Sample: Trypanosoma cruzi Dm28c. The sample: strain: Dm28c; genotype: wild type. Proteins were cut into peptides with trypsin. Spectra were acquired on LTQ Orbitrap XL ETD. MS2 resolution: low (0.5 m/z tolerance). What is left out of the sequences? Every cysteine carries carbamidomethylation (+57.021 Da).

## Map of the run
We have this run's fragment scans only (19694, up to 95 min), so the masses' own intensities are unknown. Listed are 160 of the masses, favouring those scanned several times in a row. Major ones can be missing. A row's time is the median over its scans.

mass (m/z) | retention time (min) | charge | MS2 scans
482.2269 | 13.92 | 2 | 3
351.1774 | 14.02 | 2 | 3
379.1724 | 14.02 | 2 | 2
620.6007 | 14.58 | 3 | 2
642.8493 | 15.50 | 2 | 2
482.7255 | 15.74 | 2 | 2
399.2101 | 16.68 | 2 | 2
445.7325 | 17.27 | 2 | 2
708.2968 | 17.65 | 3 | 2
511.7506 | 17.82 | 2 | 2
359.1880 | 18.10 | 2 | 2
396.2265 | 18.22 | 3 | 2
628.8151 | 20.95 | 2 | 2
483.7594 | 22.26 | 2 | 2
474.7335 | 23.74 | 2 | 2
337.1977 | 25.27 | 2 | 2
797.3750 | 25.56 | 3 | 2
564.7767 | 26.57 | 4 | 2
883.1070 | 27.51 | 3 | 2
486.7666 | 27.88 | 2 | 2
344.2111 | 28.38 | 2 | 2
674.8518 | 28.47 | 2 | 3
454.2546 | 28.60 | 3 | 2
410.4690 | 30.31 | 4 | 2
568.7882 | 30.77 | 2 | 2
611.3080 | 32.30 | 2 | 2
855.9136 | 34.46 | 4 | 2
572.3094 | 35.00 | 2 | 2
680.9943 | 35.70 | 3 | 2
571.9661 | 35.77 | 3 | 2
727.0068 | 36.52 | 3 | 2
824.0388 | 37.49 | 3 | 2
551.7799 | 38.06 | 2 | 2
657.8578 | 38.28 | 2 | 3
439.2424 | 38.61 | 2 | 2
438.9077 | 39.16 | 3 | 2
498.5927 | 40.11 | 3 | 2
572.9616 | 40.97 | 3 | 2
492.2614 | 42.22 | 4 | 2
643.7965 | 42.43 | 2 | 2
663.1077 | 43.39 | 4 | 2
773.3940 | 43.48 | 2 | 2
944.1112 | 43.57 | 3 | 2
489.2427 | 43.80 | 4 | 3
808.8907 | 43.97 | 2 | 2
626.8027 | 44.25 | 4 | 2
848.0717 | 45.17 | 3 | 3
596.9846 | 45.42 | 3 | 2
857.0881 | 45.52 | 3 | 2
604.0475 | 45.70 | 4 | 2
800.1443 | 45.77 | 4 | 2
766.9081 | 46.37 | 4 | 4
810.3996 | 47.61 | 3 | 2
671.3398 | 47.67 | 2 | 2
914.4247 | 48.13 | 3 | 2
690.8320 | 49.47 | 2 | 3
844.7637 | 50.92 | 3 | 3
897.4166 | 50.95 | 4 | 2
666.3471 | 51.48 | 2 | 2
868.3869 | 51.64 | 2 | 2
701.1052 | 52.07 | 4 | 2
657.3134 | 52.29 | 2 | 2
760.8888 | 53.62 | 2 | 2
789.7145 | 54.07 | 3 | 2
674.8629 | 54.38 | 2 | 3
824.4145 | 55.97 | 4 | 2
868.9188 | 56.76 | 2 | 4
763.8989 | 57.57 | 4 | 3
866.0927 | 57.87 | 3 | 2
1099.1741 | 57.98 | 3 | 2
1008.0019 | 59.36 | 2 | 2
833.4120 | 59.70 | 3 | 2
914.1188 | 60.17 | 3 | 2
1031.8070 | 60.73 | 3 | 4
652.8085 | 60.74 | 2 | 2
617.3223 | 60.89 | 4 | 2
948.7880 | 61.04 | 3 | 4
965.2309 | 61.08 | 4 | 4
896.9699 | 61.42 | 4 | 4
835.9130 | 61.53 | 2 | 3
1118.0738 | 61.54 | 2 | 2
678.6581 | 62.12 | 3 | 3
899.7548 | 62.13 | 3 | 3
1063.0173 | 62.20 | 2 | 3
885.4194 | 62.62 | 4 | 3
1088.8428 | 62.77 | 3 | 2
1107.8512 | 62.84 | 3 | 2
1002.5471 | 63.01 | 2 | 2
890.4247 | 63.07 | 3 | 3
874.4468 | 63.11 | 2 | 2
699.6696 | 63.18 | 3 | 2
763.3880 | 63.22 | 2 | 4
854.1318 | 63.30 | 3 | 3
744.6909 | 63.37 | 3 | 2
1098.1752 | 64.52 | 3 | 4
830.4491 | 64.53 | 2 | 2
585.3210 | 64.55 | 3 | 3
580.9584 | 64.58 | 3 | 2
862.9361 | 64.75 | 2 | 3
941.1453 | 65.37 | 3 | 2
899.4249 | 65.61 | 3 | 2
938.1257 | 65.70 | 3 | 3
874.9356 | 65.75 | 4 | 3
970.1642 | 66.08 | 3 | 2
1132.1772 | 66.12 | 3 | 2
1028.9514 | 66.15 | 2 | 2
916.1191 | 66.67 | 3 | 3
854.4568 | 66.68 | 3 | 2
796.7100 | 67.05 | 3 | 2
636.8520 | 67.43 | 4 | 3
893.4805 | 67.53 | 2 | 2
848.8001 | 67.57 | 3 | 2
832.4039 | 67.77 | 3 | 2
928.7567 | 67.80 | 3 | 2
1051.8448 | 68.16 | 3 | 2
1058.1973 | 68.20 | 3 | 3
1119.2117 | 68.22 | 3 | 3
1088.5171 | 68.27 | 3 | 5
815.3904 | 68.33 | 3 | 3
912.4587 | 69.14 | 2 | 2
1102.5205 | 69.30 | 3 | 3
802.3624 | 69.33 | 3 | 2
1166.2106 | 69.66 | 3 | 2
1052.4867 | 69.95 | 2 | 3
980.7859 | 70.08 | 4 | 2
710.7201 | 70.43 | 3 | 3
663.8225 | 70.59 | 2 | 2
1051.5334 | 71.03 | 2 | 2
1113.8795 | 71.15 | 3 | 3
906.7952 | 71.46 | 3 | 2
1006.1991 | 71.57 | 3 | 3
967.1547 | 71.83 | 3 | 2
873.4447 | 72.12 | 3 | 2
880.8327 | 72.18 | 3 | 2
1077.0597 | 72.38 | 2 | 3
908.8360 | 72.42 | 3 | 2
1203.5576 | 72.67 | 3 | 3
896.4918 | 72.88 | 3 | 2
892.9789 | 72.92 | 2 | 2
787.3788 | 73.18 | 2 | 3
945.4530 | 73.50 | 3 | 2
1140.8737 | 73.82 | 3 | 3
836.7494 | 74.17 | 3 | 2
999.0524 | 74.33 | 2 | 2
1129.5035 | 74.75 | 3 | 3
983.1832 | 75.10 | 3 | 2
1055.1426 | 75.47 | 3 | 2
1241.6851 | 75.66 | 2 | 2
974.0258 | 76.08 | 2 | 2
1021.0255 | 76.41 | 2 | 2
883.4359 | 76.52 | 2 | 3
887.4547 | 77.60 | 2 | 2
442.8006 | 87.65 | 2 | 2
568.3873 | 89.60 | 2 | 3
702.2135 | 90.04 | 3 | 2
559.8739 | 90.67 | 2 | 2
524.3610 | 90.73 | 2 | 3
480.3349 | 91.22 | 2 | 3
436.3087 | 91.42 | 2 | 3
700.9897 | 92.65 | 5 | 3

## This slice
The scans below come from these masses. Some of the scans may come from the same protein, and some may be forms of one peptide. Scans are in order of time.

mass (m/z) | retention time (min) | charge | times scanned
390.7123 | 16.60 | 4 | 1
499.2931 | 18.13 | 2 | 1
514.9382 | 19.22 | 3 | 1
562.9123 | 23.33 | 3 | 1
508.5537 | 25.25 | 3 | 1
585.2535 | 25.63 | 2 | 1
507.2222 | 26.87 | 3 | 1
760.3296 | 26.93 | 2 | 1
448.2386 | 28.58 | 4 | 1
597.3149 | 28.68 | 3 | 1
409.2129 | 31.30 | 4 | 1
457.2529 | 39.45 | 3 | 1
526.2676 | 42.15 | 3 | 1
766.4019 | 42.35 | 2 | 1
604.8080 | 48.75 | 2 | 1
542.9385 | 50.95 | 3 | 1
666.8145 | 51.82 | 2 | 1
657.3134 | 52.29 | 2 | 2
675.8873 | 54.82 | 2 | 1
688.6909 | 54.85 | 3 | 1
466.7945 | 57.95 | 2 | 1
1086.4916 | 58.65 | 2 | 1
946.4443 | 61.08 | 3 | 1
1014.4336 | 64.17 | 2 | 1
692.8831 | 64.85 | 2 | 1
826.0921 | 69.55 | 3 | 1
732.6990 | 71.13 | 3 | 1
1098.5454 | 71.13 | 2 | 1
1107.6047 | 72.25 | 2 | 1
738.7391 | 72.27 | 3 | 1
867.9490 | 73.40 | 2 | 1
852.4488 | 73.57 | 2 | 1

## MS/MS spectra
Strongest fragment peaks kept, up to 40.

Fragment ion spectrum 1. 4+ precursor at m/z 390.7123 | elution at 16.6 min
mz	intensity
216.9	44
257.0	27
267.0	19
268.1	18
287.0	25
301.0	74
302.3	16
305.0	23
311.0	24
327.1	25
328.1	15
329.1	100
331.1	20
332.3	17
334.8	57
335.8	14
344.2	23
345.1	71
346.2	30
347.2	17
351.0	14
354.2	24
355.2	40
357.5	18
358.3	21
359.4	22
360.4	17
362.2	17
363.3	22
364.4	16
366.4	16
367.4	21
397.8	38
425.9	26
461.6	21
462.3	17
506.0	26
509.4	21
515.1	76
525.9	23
Call: QRPQQQHGARPTR (99%)
Assignments: y6^2+ (329.1), a3 (354.2), y7^2+ (397.8), y9^2+ (525.9)

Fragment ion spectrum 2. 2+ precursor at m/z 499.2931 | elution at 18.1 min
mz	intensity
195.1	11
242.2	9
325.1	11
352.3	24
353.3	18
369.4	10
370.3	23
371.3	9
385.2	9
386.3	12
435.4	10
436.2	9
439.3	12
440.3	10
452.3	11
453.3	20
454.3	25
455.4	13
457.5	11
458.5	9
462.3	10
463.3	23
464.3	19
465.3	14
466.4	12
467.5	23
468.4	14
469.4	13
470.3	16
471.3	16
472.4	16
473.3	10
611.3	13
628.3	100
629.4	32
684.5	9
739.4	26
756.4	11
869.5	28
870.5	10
Call: KLQPQQQK (99%)
Assignments: b2 (242.2), b3-H2O (352.3), b3 (370.3), y3-H2O (385.2), y3-NH3 (386.3), y7^2+ (435.4), b4 (467.5), y5-NH3 (611.3), y5 (628.3), y5 isotope (629.4), y6-NH3 (739.4), y6 (756.4), y7 (869.5), y7 isotope (870.5)

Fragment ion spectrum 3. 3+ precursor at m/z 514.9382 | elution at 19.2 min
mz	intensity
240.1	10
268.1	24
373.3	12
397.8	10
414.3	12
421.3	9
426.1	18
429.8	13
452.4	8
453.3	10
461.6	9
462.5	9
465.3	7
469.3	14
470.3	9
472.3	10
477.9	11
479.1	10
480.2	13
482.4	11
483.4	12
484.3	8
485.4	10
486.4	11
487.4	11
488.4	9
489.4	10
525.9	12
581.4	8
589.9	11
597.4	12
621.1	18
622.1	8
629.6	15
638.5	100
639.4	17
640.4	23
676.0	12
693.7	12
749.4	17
Call: [Gln->pyro-Glu]-QRPQQQHGARPTR (99%)
Assignments: a2 (240.1), b2 (268.1), y3 (373.3), y7^2+ (397.8), a4 (465.3), b8^2+ (472.3), y9^2+ (525.9), y10^2+ (589.9), y11^2+ (638.5), b6 (749.4)

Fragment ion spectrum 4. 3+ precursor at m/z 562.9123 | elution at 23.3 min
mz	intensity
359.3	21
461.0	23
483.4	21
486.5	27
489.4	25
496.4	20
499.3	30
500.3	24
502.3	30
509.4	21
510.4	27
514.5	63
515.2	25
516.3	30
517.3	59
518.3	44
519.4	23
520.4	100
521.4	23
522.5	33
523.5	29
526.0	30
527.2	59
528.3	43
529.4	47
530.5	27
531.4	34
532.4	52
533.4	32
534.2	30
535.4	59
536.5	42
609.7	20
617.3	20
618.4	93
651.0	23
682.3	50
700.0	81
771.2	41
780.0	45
Call: GACYHCQQEGHLAR (90%)
Assignments: y3 (359.3), y4 (496.4), y12^3+ (520.4), y10^2+ (618.4), y6 (682.3), y11^2+ (700.0), y12^2+ (780.0)

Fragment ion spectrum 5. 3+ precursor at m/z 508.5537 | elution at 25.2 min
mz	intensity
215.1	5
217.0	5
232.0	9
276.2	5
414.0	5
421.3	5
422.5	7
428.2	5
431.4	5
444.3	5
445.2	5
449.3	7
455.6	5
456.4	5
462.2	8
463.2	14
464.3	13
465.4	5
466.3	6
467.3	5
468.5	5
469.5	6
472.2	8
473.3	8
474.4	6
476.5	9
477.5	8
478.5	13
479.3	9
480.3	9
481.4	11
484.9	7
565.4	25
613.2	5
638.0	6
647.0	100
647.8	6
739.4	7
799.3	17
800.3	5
Call: ACYNCGQTGHISR (90%)
Assignments: b2 (232.0), b8^2+ (478.5), y10^2+ (565.4), y11^2+ (647.0)

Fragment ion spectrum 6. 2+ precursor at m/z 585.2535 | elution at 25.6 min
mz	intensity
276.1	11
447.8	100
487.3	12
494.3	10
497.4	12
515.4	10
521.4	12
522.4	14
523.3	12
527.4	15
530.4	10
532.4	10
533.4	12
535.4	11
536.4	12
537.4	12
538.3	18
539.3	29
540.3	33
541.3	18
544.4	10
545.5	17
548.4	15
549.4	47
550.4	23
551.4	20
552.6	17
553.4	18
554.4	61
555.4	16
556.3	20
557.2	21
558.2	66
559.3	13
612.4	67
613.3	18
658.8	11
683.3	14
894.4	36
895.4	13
Call: DCPNAPPGGER (90%)
Assignments: b2 (276.1), y9^2+ (447.8), b4 (487.3), y5 (515.4), b5-H2O (540.3), b5 (558.2), b5 isotope (559.3), y6 (612.4), y6 isotope (613.3), y7 (683.3), y9 (894.4), y9 isotope (895.4)

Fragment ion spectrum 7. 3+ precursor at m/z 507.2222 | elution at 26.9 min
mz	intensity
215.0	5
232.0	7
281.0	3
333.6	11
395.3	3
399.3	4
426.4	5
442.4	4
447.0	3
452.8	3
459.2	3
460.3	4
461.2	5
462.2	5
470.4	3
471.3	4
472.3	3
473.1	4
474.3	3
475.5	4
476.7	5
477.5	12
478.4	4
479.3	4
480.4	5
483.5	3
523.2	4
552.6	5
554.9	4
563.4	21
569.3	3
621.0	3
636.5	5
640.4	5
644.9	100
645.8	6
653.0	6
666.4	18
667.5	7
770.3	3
Call: ACYNCGQPGHLSR (90%)
Assignments: b2 (232.0), y6^2+ (333.6), y8^2+ (426.4), y10^2+ (563.4), y5 (569.3), y11^2+ (644.9), y6 (666.4), y6 isotope (667.5)

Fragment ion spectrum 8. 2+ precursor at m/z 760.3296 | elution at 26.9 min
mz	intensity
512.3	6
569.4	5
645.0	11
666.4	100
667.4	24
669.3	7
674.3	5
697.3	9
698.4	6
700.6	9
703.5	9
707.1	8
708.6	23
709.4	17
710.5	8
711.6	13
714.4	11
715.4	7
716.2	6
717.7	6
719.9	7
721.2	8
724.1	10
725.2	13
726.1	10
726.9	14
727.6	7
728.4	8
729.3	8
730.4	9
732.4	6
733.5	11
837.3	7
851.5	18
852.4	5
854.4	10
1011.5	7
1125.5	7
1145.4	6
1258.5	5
Same neutral mass as scan 7, at another charge and at about the same time. Shared peaks include that scan's y5, y6 and y11^2+.
Call: ACYNCGQPGHLSR (99%)
Assignments: y4 (512.3), y5 (569.4), y11^2+ (645.0), y6 (666.4), y6 isotope (667.4), b5 (669.3), y12^2+ (725.2), b7-NH3 (837.3), y8 (851.5), y8 isotope (852.4), b7 (854.4), y9 (1011.5), y10 (1125.5), b10 (1145.4), b11 (1258.5)

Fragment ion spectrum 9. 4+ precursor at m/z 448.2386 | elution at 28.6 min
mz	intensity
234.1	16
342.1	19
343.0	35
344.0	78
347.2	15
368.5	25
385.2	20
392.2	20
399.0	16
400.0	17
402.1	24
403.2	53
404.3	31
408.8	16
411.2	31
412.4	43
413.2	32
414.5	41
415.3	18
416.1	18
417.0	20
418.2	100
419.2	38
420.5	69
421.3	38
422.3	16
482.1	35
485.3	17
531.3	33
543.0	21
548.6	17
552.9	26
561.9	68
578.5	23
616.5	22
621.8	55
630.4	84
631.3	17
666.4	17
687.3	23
Call: RQAESDHAINHLAISK (99%)
Assignments: y2 (234.1), y3 (347.2), y4 (418.2), y4 isotope (419.2), b13^3+ (482.1), b4 (485.3), y5 (531.3), b10^2+ (561.9), b11^2+ (630.4), b6 (687.3)

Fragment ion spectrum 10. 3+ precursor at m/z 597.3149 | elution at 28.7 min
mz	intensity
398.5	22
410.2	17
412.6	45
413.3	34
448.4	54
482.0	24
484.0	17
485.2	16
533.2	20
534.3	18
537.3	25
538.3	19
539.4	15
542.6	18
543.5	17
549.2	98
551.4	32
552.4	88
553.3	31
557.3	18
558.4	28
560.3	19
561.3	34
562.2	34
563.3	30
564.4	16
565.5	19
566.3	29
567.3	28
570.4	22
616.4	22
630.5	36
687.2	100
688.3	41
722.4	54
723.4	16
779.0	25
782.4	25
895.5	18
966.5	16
Call: RQAESDHAINHLAISK (99%)
Assignments: b7^2+ (412.6), y8^2+ or b8^2+ (448.4), y9^2+ (484.0), y10^2+ (552.4), b10^2+ (562.2), b11^2+ (630.5), b6 or b12^2+ (687.2), b13^2+ (722.4), b14^2+ (779.0), y7 (782.4), y8 or b8 (895.5), y9 (966.5)

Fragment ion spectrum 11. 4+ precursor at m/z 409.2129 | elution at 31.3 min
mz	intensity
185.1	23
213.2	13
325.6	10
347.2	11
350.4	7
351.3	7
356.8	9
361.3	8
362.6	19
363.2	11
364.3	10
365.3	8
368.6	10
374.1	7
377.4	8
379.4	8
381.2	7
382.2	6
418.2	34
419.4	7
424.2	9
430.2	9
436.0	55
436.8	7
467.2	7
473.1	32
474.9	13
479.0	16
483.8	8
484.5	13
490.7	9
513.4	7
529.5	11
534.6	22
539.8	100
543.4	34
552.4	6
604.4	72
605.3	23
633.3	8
Call: QAESDHAINHLAISK (98%)
Assignments: y3 (347.2), b7-H2O^2+ (361.3), b10^3+ or y10^3+ (368.6), y4 (418.2), y4 isotope (419.4), y12^3+ (436.0), b9-H2O^2+ or y9-H2O^2+ (474.9), b10-H2O^2+ or y10-H2O^2+ (543.4)

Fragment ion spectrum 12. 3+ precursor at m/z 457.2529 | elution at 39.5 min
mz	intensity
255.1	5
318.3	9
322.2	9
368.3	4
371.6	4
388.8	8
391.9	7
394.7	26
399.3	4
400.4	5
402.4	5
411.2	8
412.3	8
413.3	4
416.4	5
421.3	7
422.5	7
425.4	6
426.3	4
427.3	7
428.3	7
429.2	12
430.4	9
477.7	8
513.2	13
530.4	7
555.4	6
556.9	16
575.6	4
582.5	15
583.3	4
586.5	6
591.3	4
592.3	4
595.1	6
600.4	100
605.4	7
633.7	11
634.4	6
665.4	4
Call: GLSSAVIHGISNSK (99%)
Assignments: y8^2+ (428.3), y9^2+ (477.7), y10^2+ (513.2), y11^2+ (556.9), y12^2+ (600.4), y6 (605.4)

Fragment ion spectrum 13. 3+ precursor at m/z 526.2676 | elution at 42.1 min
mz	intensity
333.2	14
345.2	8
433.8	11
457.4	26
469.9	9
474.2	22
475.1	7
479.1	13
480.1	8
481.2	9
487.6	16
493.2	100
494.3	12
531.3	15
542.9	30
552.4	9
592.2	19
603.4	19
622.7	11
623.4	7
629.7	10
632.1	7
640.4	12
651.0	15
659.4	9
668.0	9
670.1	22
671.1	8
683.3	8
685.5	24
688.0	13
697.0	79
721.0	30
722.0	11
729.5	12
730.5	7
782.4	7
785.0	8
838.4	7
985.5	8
Call: ALERPGVDFVCGTR (99%)
Assignments: y3 (333.2), y4 (493.2), y4 isotope (494.3), b10^2+ (542.9), y5 (592.2), b11^2+ (622.7), y11^2+ (632.1), y12^2+ (697.0), b8 (838.4), b9 (985.5)

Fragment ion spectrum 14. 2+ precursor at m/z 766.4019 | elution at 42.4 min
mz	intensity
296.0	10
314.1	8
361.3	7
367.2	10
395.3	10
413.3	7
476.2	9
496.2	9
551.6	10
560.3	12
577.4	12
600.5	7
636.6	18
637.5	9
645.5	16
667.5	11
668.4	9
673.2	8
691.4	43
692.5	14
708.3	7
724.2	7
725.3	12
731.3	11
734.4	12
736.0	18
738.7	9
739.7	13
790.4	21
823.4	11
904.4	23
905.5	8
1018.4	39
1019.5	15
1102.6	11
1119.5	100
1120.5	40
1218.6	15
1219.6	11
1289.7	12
Call: EIAVTNNVNTDITK (99%)
Assignments: b3-H2O (296.0), b3 (314.1), y3 (361.3), b4-H2O (395.3), b4 (413.3), y4 (476.2), b5-H2O (496.2), y5-NH3 or y10^2+ (560.3), y5 (577.4), y12^2+ (645.5), y6 (691.4), y6 isotope (692.5), b7-H2O (724.2), b7-NH3 (725.3), y7 (790.4), b8-H2O (823.4), y8 (904.4), y8 isotope (905.5), y9 (1018.4), y9 isotope (1019.5), y10-NH3 (1102.6), y10 (1119.5), y10 isotope (1120.5), y11 (1218.6), y11 isotope (1219.6), y12 (1289.7)

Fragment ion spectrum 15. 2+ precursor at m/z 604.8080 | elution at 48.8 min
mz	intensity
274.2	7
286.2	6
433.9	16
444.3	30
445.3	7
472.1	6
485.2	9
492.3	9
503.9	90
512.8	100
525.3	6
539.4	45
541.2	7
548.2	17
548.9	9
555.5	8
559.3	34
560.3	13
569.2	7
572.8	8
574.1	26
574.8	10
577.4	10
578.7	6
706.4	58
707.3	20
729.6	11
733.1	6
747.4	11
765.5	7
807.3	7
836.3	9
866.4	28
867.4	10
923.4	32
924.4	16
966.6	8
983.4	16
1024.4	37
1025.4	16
Call: IATGCFDGLVR (99%)
Assignments: y2 (274.2), b3 (286.2), y7^2+ (433.9), y4 (444.3), y4 isotope (445.3), b5-H2O (485.2), y9-H2O^2+ (503.9), y9^2+ (512.8), y10-H2O^2+ (539.4), y5-H2O (541.2), y10^2+ (548.2), y5 (559.3), y5 isotope (560.3), y6 (706.4), y6 isotope (707.3), b7-H2O (747.4), b7 (765.5), y7 (866.4), y7 isotope (867.4), y8 (923.4), y8 isotope (924.4), y9 (1024.4), y9 isotope (1025.4)

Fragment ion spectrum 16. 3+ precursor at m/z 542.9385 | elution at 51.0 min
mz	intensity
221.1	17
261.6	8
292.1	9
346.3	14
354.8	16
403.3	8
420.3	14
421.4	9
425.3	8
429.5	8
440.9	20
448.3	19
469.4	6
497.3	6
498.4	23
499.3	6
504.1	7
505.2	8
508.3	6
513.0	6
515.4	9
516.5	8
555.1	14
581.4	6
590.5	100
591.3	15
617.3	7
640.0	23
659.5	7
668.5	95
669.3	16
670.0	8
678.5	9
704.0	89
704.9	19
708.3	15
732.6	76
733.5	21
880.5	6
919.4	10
Call: YGAGVAIDGDWPIHR (99%)
Assignments: b2 (221.1), y4^2+ (261.6), b3 (292.1), y5^2+ (354.8), y3 (425.3), y7^2+ (440.9), b5 (448.3), y8^2+ (498.4), y4-NH3 (505.2), y9^2+ (555.1), y10-H2O^2+ (581.4), y10^2+ (590.5), y11^2+ (640.0), y12-H2O^2+ (659.5), y12^2+ (668.5), y13^2+ (704.0), y5 (708.3), y14^2+ (732.6), y7 (880.5), b10 (919.4)

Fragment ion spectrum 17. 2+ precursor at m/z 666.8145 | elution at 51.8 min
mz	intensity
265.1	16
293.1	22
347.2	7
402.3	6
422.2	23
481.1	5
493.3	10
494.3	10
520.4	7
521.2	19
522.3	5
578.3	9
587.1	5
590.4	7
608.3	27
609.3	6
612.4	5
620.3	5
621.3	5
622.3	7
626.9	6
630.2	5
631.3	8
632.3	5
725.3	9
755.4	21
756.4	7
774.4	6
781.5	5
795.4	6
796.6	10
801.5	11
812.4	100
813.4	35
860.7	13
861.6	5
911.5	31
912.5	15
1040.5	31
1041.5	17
Call: YEEVGFNFATR (99%)
Assignments: a2 (265.1), b2 (293.1), y3 (347.2), b3 (422.2), a4 (493.3), y4 (494.3), b4 (521.2), b4 isotope (522.3), b5 (578.3), y5-H2O (590.4), y5 (608.3), y5 isotope (609.3), b6 (725.3), y6 (755.4), y6 isotope (756.4), y7-NH3 (795.4), y7 (812.4), y7 isotope (813.4), y8 (911.5), y8 isotope (912.5), y9 (1040.5), y9 isotope (1041.5)

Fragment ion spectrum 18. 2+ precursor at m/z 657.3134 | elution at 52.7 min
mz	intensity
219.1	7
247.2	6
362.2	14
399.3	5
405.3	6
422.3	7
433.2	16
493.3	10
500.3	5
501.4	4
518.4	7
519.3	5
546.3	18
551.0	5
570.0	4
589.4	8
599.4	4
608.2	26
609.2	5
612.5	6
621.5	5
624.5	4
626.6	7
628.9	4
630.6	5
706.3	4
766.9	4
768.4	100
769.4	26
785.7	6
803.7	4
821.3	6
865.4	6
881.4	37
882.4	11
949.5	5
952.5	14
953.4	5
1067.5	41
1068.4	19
Call: VFDAICDAGFAK (99%)
Assignments: a2 (219.1), b2 (247.2), b3 (362.2), y4 (422.3), b4 (433.2), y5 (493.3), a5 (518.4), b5 (546.3), y6 or y11^2+ (608.2), b6 (706.3), y7 (768.4), y7 isotope (769.4), b7 (821.3), y8 (881.4), y8 isotope (882.4), b9 (949.5), y9 (952.5), y9 isotope (953.4), y10 (1067.5), y10 isotope (1068.4)

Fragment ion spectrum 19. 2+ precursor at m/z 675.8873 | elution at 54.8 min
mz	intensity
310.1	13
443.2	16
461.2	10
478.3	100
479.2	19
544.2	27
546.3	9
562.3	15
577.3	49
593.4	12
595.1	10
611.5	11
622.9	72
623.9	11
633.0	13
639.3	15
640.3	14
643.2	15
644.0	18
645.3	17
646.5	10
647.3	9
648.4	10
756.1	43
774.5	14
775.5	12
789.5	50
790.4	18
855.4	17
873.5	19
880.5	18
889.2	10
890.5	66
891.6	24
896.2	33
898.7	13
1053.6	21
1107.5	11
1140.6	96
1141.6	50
Call: PISYTIVVPAYK (99%)
Assignments: y2 (310.1), b4-H2O (443.2), b4 (461.2), y4 (478.3), y4 isotope (479.2), b5-H2O (544.2), b5 (562.3), y5 (577.3), b7 (774.5), y7 (789.5), y7 isotope (790.4), b8 (873.5), y8 (890.5), y8 isotope (891.6), y9 (1053.6), y10 (1140.6), y10 isotope (1141.6)

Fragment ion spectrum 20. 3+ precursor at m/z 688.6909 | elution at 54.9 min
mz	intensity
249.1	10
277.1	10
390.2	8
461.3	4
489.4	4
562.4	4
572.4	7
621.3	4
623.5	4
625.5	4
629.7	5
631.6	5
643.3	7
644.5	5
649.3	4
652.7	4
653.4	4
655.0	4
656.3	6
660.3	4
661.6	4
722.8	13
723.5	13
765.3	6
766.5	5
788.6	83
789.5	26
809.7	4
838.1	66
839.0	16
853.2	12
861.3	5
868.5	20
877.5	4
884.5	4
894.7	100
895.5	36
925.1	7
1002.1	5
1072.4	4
Call: YILVMDADLQHPPEAVPR (90%)
Assignments: a2 (249.1), b2 (277.1), b3 (390.2), b4 (489.4), y10^2+ (572.4), y11^2+ (629.7), y13^2+ (722.8), y7 (765.3), y14^2+ (788.6), y15^2+ (838.1), y8-H2O (884.5), y16^2+ (894.7)

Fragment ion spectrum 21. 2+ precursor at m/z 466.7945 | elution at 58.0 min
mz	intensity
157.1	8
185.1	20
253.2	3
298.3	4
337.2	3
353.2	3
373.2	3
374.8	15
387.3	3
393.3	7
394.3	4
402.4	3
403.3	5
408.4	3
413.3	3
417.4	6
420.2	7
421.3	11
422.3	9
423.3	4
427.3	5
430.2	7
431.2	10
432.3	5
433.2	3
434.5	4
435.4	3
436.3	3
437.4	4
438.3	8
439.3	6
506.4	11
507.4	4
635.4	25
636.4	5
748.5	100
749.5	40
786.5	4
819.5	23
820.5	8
Call: IALEIFVK (99%)
Assignments: a2 (157.1), b2 (185.1), b3 (298.3), y6^2+ (374.8), y3 (393.3), b4 (427.3), y4 (506.4), y4 isotope (507.4), y5 (635.4), y5 isotope (636.4), y6 (748.5), y6 isotope (749.5), b7 (786.5), y7 (819.5), y7 isotope (820.5)

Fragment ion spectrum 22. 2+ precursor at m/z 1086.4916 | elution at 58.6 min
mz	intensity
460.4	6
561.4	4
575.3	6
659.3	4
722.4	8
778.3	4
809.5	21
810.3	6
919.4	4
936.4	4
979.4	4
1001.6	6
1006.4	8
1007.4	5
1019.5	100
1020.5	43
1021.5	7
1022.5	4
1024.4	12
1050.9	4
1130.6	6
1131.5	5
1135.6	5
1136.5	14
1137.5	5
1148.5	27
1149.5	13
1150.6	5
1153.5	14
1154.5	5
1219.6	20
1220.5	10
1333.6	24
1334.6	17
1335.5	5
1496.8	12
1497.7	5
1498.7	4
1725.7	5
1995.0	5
Call: IFDANDYNAEPLSFDSPEK (99%)
Assignments: y4 (460.4), b5 (561.4), y5 (575.3), b6-NH3 (659.3), y6 (722.4), y7 (809.5), y7 isotope (810.3), b8-NH3 (936.4), y9-H2O (1001.6), b9-H2O (1006.4), y9 (1019.5), y9 isotope (1020.5), b9 (1024.4), y10-H2O (1130.6), b10-H2O (1135.6), b10-NH3 (1136.5), b10-NH3 isotope (1137.5), y10 (1148.5), y10 isotope (1149.5), b10 (1153.5), b10 isotope (1154.5), y11 (1219.6), y11 isotope (1220.5), y12 (1333.6), y12 isotope (1334.6), y13 (1496.8), y13 isotope (1497.7), y15 (1725.7)

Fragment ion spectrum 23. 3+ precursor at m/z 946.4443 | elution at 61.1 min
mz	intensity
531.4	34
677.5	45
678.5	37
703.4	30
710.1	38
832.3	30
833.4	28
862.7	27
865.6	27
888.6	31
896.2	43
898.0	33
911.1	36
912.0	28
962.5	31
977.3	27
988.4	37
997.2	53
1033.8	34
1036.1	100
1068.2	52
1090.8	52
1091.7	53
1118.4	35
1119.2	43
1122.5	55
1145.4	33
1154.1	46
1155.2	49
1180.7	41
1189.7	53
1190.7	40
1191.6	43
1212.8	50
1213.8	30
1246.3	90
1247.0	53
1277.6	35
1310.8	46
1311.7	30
Call: KAAAAEDEDIDLFGEATEEETAALEAK (90%)
Assignments: y5 (531.4), y7 (703.4), y8 (832.3), b17-H2O^2+ (865.6), b20^2+ (1068.2), y10 or y20^2+ (1090.8), b21^2+ (1118.4), b22^2+ (1154.1), b23^2+ (1189.7), y11 (1191.6), b24^2+ (1246.3), b25^2+ (1310.8)

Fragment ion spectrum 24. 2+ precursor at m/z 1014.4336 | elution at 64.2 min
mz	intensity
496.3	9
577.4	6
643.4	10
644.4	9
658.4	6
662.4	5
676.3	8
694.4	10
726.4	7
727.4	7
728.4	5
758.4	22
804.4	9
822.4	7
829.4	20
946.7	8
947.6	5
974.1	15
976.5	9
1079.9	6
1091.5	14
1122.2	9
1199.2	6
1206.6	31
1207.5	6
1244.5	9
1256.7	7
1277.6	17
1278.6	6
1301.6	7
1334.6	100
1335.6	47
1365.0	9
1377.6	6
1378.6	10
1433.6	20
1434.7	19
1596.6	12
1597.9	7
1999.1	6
Call: SDASAYVGADDFADFSSFR (99%)
Assignments: y4 (496.3), b6-H2O (577.4), y5 (643.4), b7-H2O (676.3), b7 (694.4), y6 (758.4), b9-H2O (804.4), b9 (822.4), y7 (829.4), y8 (976.5), y9 (1091.5), y10 (1206.6), y10 isotope (1207.5), y11 (1277.6), y11 isotope (1278.6), y12 (1334.6), y12 isotope (1335.6), y13 (1433.6), y13 isotope (1434.7), y14 (1596.6)

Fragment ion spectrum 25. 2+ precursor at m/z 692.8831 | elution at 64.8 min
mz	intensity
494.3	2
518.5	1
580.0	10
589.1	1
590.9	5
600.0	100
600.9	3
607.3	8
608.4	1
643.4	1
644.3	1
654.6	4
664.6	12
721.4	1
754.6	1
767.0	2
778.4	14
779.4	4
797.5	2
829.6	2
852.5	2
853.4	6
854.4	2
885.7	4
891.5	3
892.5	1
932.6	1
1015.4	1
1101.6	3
Call: DAPPLLGTNFLAR (90%)
Assignments: y11-H2O^2+ (590.9), y11^2+ (600.0), b6 (607.3), b6 isotope (608.4), y7 (778.4), y7 isotope (779.4), y8 (891.5), y8 isotope (892.5), y10 (1101.6)

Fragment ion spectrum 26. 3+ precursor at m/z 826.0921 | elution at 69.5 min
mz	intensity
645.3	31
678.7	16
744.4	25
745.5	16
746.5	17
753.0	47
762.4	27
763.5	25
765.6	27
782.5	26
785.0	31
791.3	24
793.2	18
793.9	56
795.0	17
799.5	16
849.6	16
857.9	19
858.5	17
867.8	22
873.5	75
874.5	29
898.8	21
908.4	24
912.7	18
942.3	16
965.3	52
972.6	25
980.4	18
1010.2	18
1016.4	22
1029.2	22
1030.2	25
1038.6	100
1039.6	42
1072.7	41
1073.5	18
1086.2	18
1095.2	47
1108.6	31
Call: SSILFDVKPWDDTVDLQALADK (99%)
Assignments: y6 (645.3), b13^2+ (753.0), b7 (762.4), y14^2+ (793.9), y15^2+ (857.9), y8 (873.5), y8 isotope (874.5), y17^2+ (965.3), y9 (972.6), b17^2+ (980.4), b18^2+ (1016.4), y18^2+ (1038.6), b19^2+ (1072.7), y19^2+ (1095.2), b20^2+ (1108.6)

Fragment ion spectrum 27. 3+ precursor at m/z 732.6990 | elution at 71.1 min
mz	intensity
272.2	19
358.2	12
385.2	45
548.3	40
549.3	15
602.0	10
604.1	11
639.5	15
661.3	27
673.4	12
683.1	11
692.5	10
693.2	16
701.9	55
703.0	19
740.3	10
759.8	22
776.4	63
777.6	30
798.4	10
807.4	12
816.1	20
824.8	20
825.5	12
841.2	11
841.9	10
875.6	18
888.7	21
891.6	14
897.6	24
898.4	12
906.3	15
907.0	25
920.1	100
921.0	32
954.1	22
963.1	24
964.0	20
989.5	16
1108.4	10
Call: [Acetyl]-TTIGTYNEEGVNVDLYIPR (99%)
Assignments: y2 (272.2), b3 (358.2), y3 (385.2), y4 (548.3), y4 isotope (549.3), b11^2+ (604.1), b13-H2O^2+ (701.9), y6 (776.4), y6 isotope (777.6), b15-H2O^2+ (816.1), b15^2+ (824.8), y14^2+ (841.2), y7 (875.6), y15^2+ (891.6), b16-H2O^2+ (897.6), b16^2+ (906.3), y16^2+ (920.1), b17-H2O^2+ (954.1), b17^2+ (963.1), y8 (989.5), b10 (1108.4)

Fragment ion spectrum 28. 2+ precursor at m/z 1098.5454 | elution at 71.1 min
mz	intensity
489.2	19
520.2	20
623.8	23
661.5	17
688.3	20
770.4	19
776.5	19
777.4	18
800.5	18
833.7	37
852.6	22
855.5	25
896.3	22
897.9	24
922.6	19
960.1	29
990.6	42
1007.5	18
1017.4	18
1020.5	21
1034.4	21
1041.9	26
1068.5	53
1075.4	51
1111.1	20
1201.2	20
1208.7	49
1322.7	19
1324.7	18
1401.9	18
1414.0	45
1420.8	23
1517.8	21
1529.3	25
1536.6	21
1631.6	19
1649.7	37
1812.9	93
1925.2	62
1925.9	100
Call: [Acetyl]-TTIGTYNEEGVNVDLYIPR (90%)
Assignments: y5 (661.5), y6 or b7-NH3 (776.5), b8 (922.6), b9-NH3 (1034.4), b13 (1420.8), y13 or b14-H2O (1517.8), b17 (1925.2)

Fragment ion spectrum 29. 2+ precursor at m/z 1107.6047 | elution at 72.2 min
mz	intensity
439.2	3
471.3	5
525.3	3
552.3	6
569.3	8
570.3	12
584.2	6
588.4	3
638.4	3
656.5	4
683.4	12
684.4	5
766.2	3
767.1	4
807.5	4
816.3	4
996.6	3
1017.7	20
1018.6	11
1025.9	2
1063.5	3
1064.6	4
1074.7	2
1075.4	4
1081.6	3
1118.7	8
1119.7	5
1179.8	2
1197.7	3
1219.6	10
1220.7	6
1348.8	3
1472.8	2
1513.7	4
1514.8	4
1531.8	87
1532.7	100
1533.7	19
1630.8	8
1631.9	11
Call: LLEDIVPSQTTPLNLLEYR (90%)
Assignments: b4 (471.3), b5 (584.2), b6 (683.4), b6 isotope (684.4), y6 (807.5), y8 (1017.7), y8 isotope (1018.6), y9 (1118.7), y9 isotope (1119.7), b11-H2O (1179.8), b11 (1197.7), y10 (1219.6), y10 isotope (1220.7), y13-H2O (1513.7), y13-NH3 (1514.8), y13 (1531.8), y13 isotope (1532.7), y14 (1630.8)

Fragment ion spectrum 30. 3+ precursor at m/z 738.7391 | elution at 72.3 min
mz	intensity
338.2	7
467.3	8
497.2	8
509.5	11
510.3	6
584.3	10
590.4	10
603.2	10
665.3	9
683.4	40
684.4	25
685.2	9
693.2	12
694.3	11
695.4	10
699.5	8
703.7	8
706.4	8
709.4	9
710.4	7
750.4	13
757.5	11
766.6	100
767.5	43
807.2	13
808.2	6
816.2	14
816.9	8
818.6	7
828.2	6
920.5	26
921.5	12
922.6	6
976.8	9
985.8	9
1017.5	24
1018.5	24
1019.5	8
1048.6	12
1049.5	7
Same neutral mass as scan 29, at another charge and at about the same time. Recurring here: scan 29's b5, b6 and y8.
Call: LLEDIVPSQTTPLNLLEYR (90%)
Assignments: y3 (467.3), y8^2+ (509.5), b5 (584.3), b11-H2O^2+ (590.4), b6-H2O or y11-H2O^2+ (665.3), b6 (683.4), y13-H2O^2+ (757.5), y13^2+ (766.6), y14^2+ (816.2), y7 (920.5), y7 isotope (921.5), y8 (1017.5)

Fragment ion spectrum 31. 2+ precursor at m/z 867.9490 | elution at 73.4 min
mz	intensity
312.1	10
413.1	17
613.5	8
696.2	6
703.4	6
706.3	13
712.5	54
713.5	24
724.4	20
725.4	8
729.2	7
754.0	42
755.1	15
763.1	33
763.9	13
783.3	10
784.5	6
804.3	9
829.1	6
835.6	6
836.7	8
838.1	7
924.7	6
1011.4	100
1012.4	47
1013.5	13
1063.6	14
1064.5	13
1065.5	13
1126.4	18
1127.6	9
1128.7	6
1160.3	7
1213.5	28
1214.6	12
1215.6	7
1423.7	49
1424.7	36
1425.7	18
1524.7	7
Call: PLTPLSDPMSGFFGLR (90%)
Assignments: b3 (312.1), y13-H2O^2+ (703.4), b7-H2O (706.3), y13^2+ (712.5), b7 (724.4), b7 isotope (725.4), y14-H2O^2+ (754.0), y14^2+ (763.1), y7 (783.3), y7 isotope (784.5), b8-NH3 (804.3), y9 (1011.4), y9 isotope (1012.4), y10 (1126.4), y10 isotope (1127.6), y11 (1213.5), y11 isotope (1214.6), y13 (1423.7), y13 isotope (1424.7), y14 (1524.7)

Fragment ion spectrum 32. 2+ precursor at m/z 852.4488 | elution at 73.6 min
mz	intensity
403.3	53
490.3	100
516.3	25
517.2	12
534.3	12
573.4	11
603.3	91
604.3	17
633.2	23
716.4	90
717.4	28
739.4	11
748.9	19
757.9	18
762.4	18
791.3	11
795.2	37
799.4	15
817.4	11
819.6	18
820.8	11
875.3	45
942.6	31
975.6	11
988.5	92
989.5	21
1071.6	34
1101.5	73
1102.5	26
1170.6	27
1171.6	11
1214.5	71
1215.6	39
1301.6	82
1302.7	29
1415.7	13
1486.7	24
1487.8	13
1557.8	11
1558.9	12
Call: [Acetyl]-M[Oxidation]QSEVELLLLSGGAAK (99%)
Assignments: y5 (403.3), y6 (490.3), b4-H2O (516.3), b4 (534.3), y7 (603.3), y7 isotope (604.3), b5 (633.2), y8 (716.4), y8 isotope (717.4), y15-H2O^2+ (748.9), y15^2+ (757.9), b6 (762.4), b7 (875.3), y10 (942.6), b8 (988.5), b8 isotope (989.5), y11 (1071.6), b9 (1101.5), b9 isotope (1102.5), y12 (1170.6), y12 isotope (1171.6), b10 (1214.5), b10 isotope (1215.6), b11 (1301.6), b11 isotope (1302.7), b13 (1415.7), b14 (1486.7), b14 isotope (1487.8), b15 (1557.8), b15 isotope (1558.9)

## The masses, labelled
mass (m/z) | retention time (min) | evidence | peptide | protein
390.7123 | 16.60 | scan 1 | QRPQQQHGARPTR | 40S ribosomal protein S21 (V5BWF3)
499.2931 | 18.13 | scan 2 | KLQPQQQK | 40S ribosomal protein S21 (V5BWF3)
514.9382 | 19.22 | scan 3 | [Gln->pyro-Glu]-QRPQQQHGARPTR | 40S ribosomal protein S21 (V5BWF3)
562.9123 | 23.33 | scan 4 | GACYHCQQEGHLAR | Universal minicircle sequence binding protein (UMSBP) (V5BU64)
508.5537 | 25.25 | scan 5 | ACYNCGQTGHISR | Universal minicircle sequence binding protein (UMSBP) (V5BU64)
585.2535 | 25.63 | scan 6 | DCPNAPPGGER | Universal minicircle sequence binding protein (UMSBP) (V5BU64)
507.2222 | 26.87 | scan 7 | ACYNCGQPGHLSR | Universal minicircle sequence binding protein (UMSBP) (V5BU64)
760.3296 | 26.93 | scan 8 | ACYNCGQPGHLSR | Universal minicircle sequence binding protein (UMSBP) (V5BU64)
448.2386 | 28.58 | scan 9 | RQAESDHAINHLAISK | 40S ribosomal protein S21 (V5BWF3)
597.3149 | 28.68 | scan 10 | RQAESDHAINHLAISK | 40S ribosomal protein S21 (V5BWF3)
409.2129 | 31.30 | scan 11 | QAESDHAINHLAISK | 40S ribosomal protein S21 (V5BWF3)
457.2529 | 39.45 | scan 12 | GLSSAVIHGISNSK | Dolichol-phosphate mannosyltransferase subunit 1 (V5C000)
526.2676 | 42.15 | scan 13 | ALERPGVDFVCGTR | Dolichol-phosphate mannosyltransferase subunit 1 (V5C000)
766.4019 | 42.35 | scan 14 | EIAVTNNVNTDITK | Serine-threonine kinase receptor-associated protein (V5BQL6)
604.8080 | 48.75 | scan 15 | IATGCFDGLVR | Serine-threonine kinase receptor-associated protein (V5BQL6)
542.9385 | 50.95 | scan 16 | YGAGVAIDGDWPIHR | Dolichol-phosphate mannosyltransferase subunit 1 (V5C000)
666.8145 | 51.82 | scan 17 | YEEVGFNFATR | Dolichol-phosphate mannosyltransferase subunit 1 (V5C000)
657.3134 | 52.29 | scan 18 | VFDAICDAGFAK | Dolichol-phosphate mannosyltransferase subunit 1 (V5C000)
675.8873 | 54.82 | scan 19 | PISYTIVVPAYK | Dolichol-phosphate mannosyltransferase subunit 1 (V5C000)
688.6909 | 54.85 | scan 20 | YILVMDADLQHPPEAVPR | Dolichol-phosphate mannosyltransferase subunit 1 (V5C000)
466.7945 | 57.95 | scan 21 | IALEIFVK | Dolichol-phosphate mannosyltransferase subunit 1 (V5C000)
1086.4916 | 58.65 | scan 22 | IFDANDYNAEPLSFDSPEK | Serine-threonine kinase receptor-associated protein (V5BQL6)
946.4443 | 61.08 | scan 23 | KAAAAEDEDIDLFGEATEEETAALEAK | 25 kDa translation elongation factor 1-beta (A0A2V2WZC7)
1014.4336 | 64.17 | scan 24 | SDASAYVGADDFADFSSFR | Short chain dehydrogenase/reductase (V5BAF4)
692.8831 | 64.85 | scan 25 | DAPPLLGTNFLAR | Short chain dehydrogenase/reductase (V5BAF4)
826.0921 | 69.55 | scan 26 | SSILFDVKPWDDTVDLQALADK | 25 kDa translation elongation factor 1-beta (A0A2V2WZC7)
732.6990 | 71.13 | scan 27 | [Acetyl]-TTIGTYNEEGVNVDLYIPR | 40S ribosomal protein S21 (V5BWF3)
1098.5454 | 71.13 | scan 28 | [Acetyl]-TTIGTYNEEGVNVDLYIPR | 40S ribosomal protein S21 (V5BWF3)
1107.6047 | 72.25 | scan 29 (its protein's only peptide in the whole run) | LLEDIVPSQTTPLNLLEYR | Uncharacterized protein (V5BQF8) (rests on one peptide)
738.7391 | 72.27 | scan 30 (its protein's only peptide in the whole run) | LLEDIVPSQTTPLNLLEYR | Uncharacterized protein (V5BQF8) (rests on one peptide)
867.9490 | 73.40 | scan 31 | PLTPLSDPMSGFFGLR | Dolichol-phosphate mannosyltransferase subunit 1 (V5C000)
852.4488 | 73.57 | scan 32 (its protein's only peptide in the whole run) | [Acetyl]-M[Oxidation]QSEVELLLLSGGAAK | Metal-ion transporter (V5AMB7) (rests on one peptide)

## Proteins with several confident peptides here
- Scans 1, 2, 3, 9, 10, 11, 27 and 28: 5 peptides of 40S ribosomal protein S21 (TCDM_00667, V5BWF3). These scans cover residues 2-20, 65-80, 139-146 and 166-178 of its 221 residues.
- Scans 4, 5, 6, 7 and 8: 4 peptides of Universal minicircle sequence binding protein (UMSBP) (TCDM_13905, V5BU64). These scans cover residues 45-57 and 151-188 of its 193 residues.
- Scans 12, 13, 16, 17, 18, 19, 20, 21 and 31: 9 peptides of Dolichol-phosphate mannosyltransferase subunit 1 (TCDM_01225, V5C000). These scans cover residues 2-13, 25-36, 76-89, 92-109, 113-141, 154-169, 187-194 and 200-210 of its 260 residues.
- Scans 14, 15 and 22: 3 peptides of Serine-threonine kinase receptor-associated protein (TCDM_04541, V5BQL6). These scans cover residues 18-31 and 138-167 of its 326 residues.
- Scans 23 and 26: 2 peptides of 25 kDa translation elongation factor 1-beta (C3747_40g180, A0A2V2WZC7). These scans cover residues 68-94 and 112-133 of its 197 residues.
- Scans 24 and 25: 2 peptides of Short chain dehydrogenase/reductase (TCDM_07217, V5BAF4). These scans cover residues 58-76 and 370-382 of its 476 residues.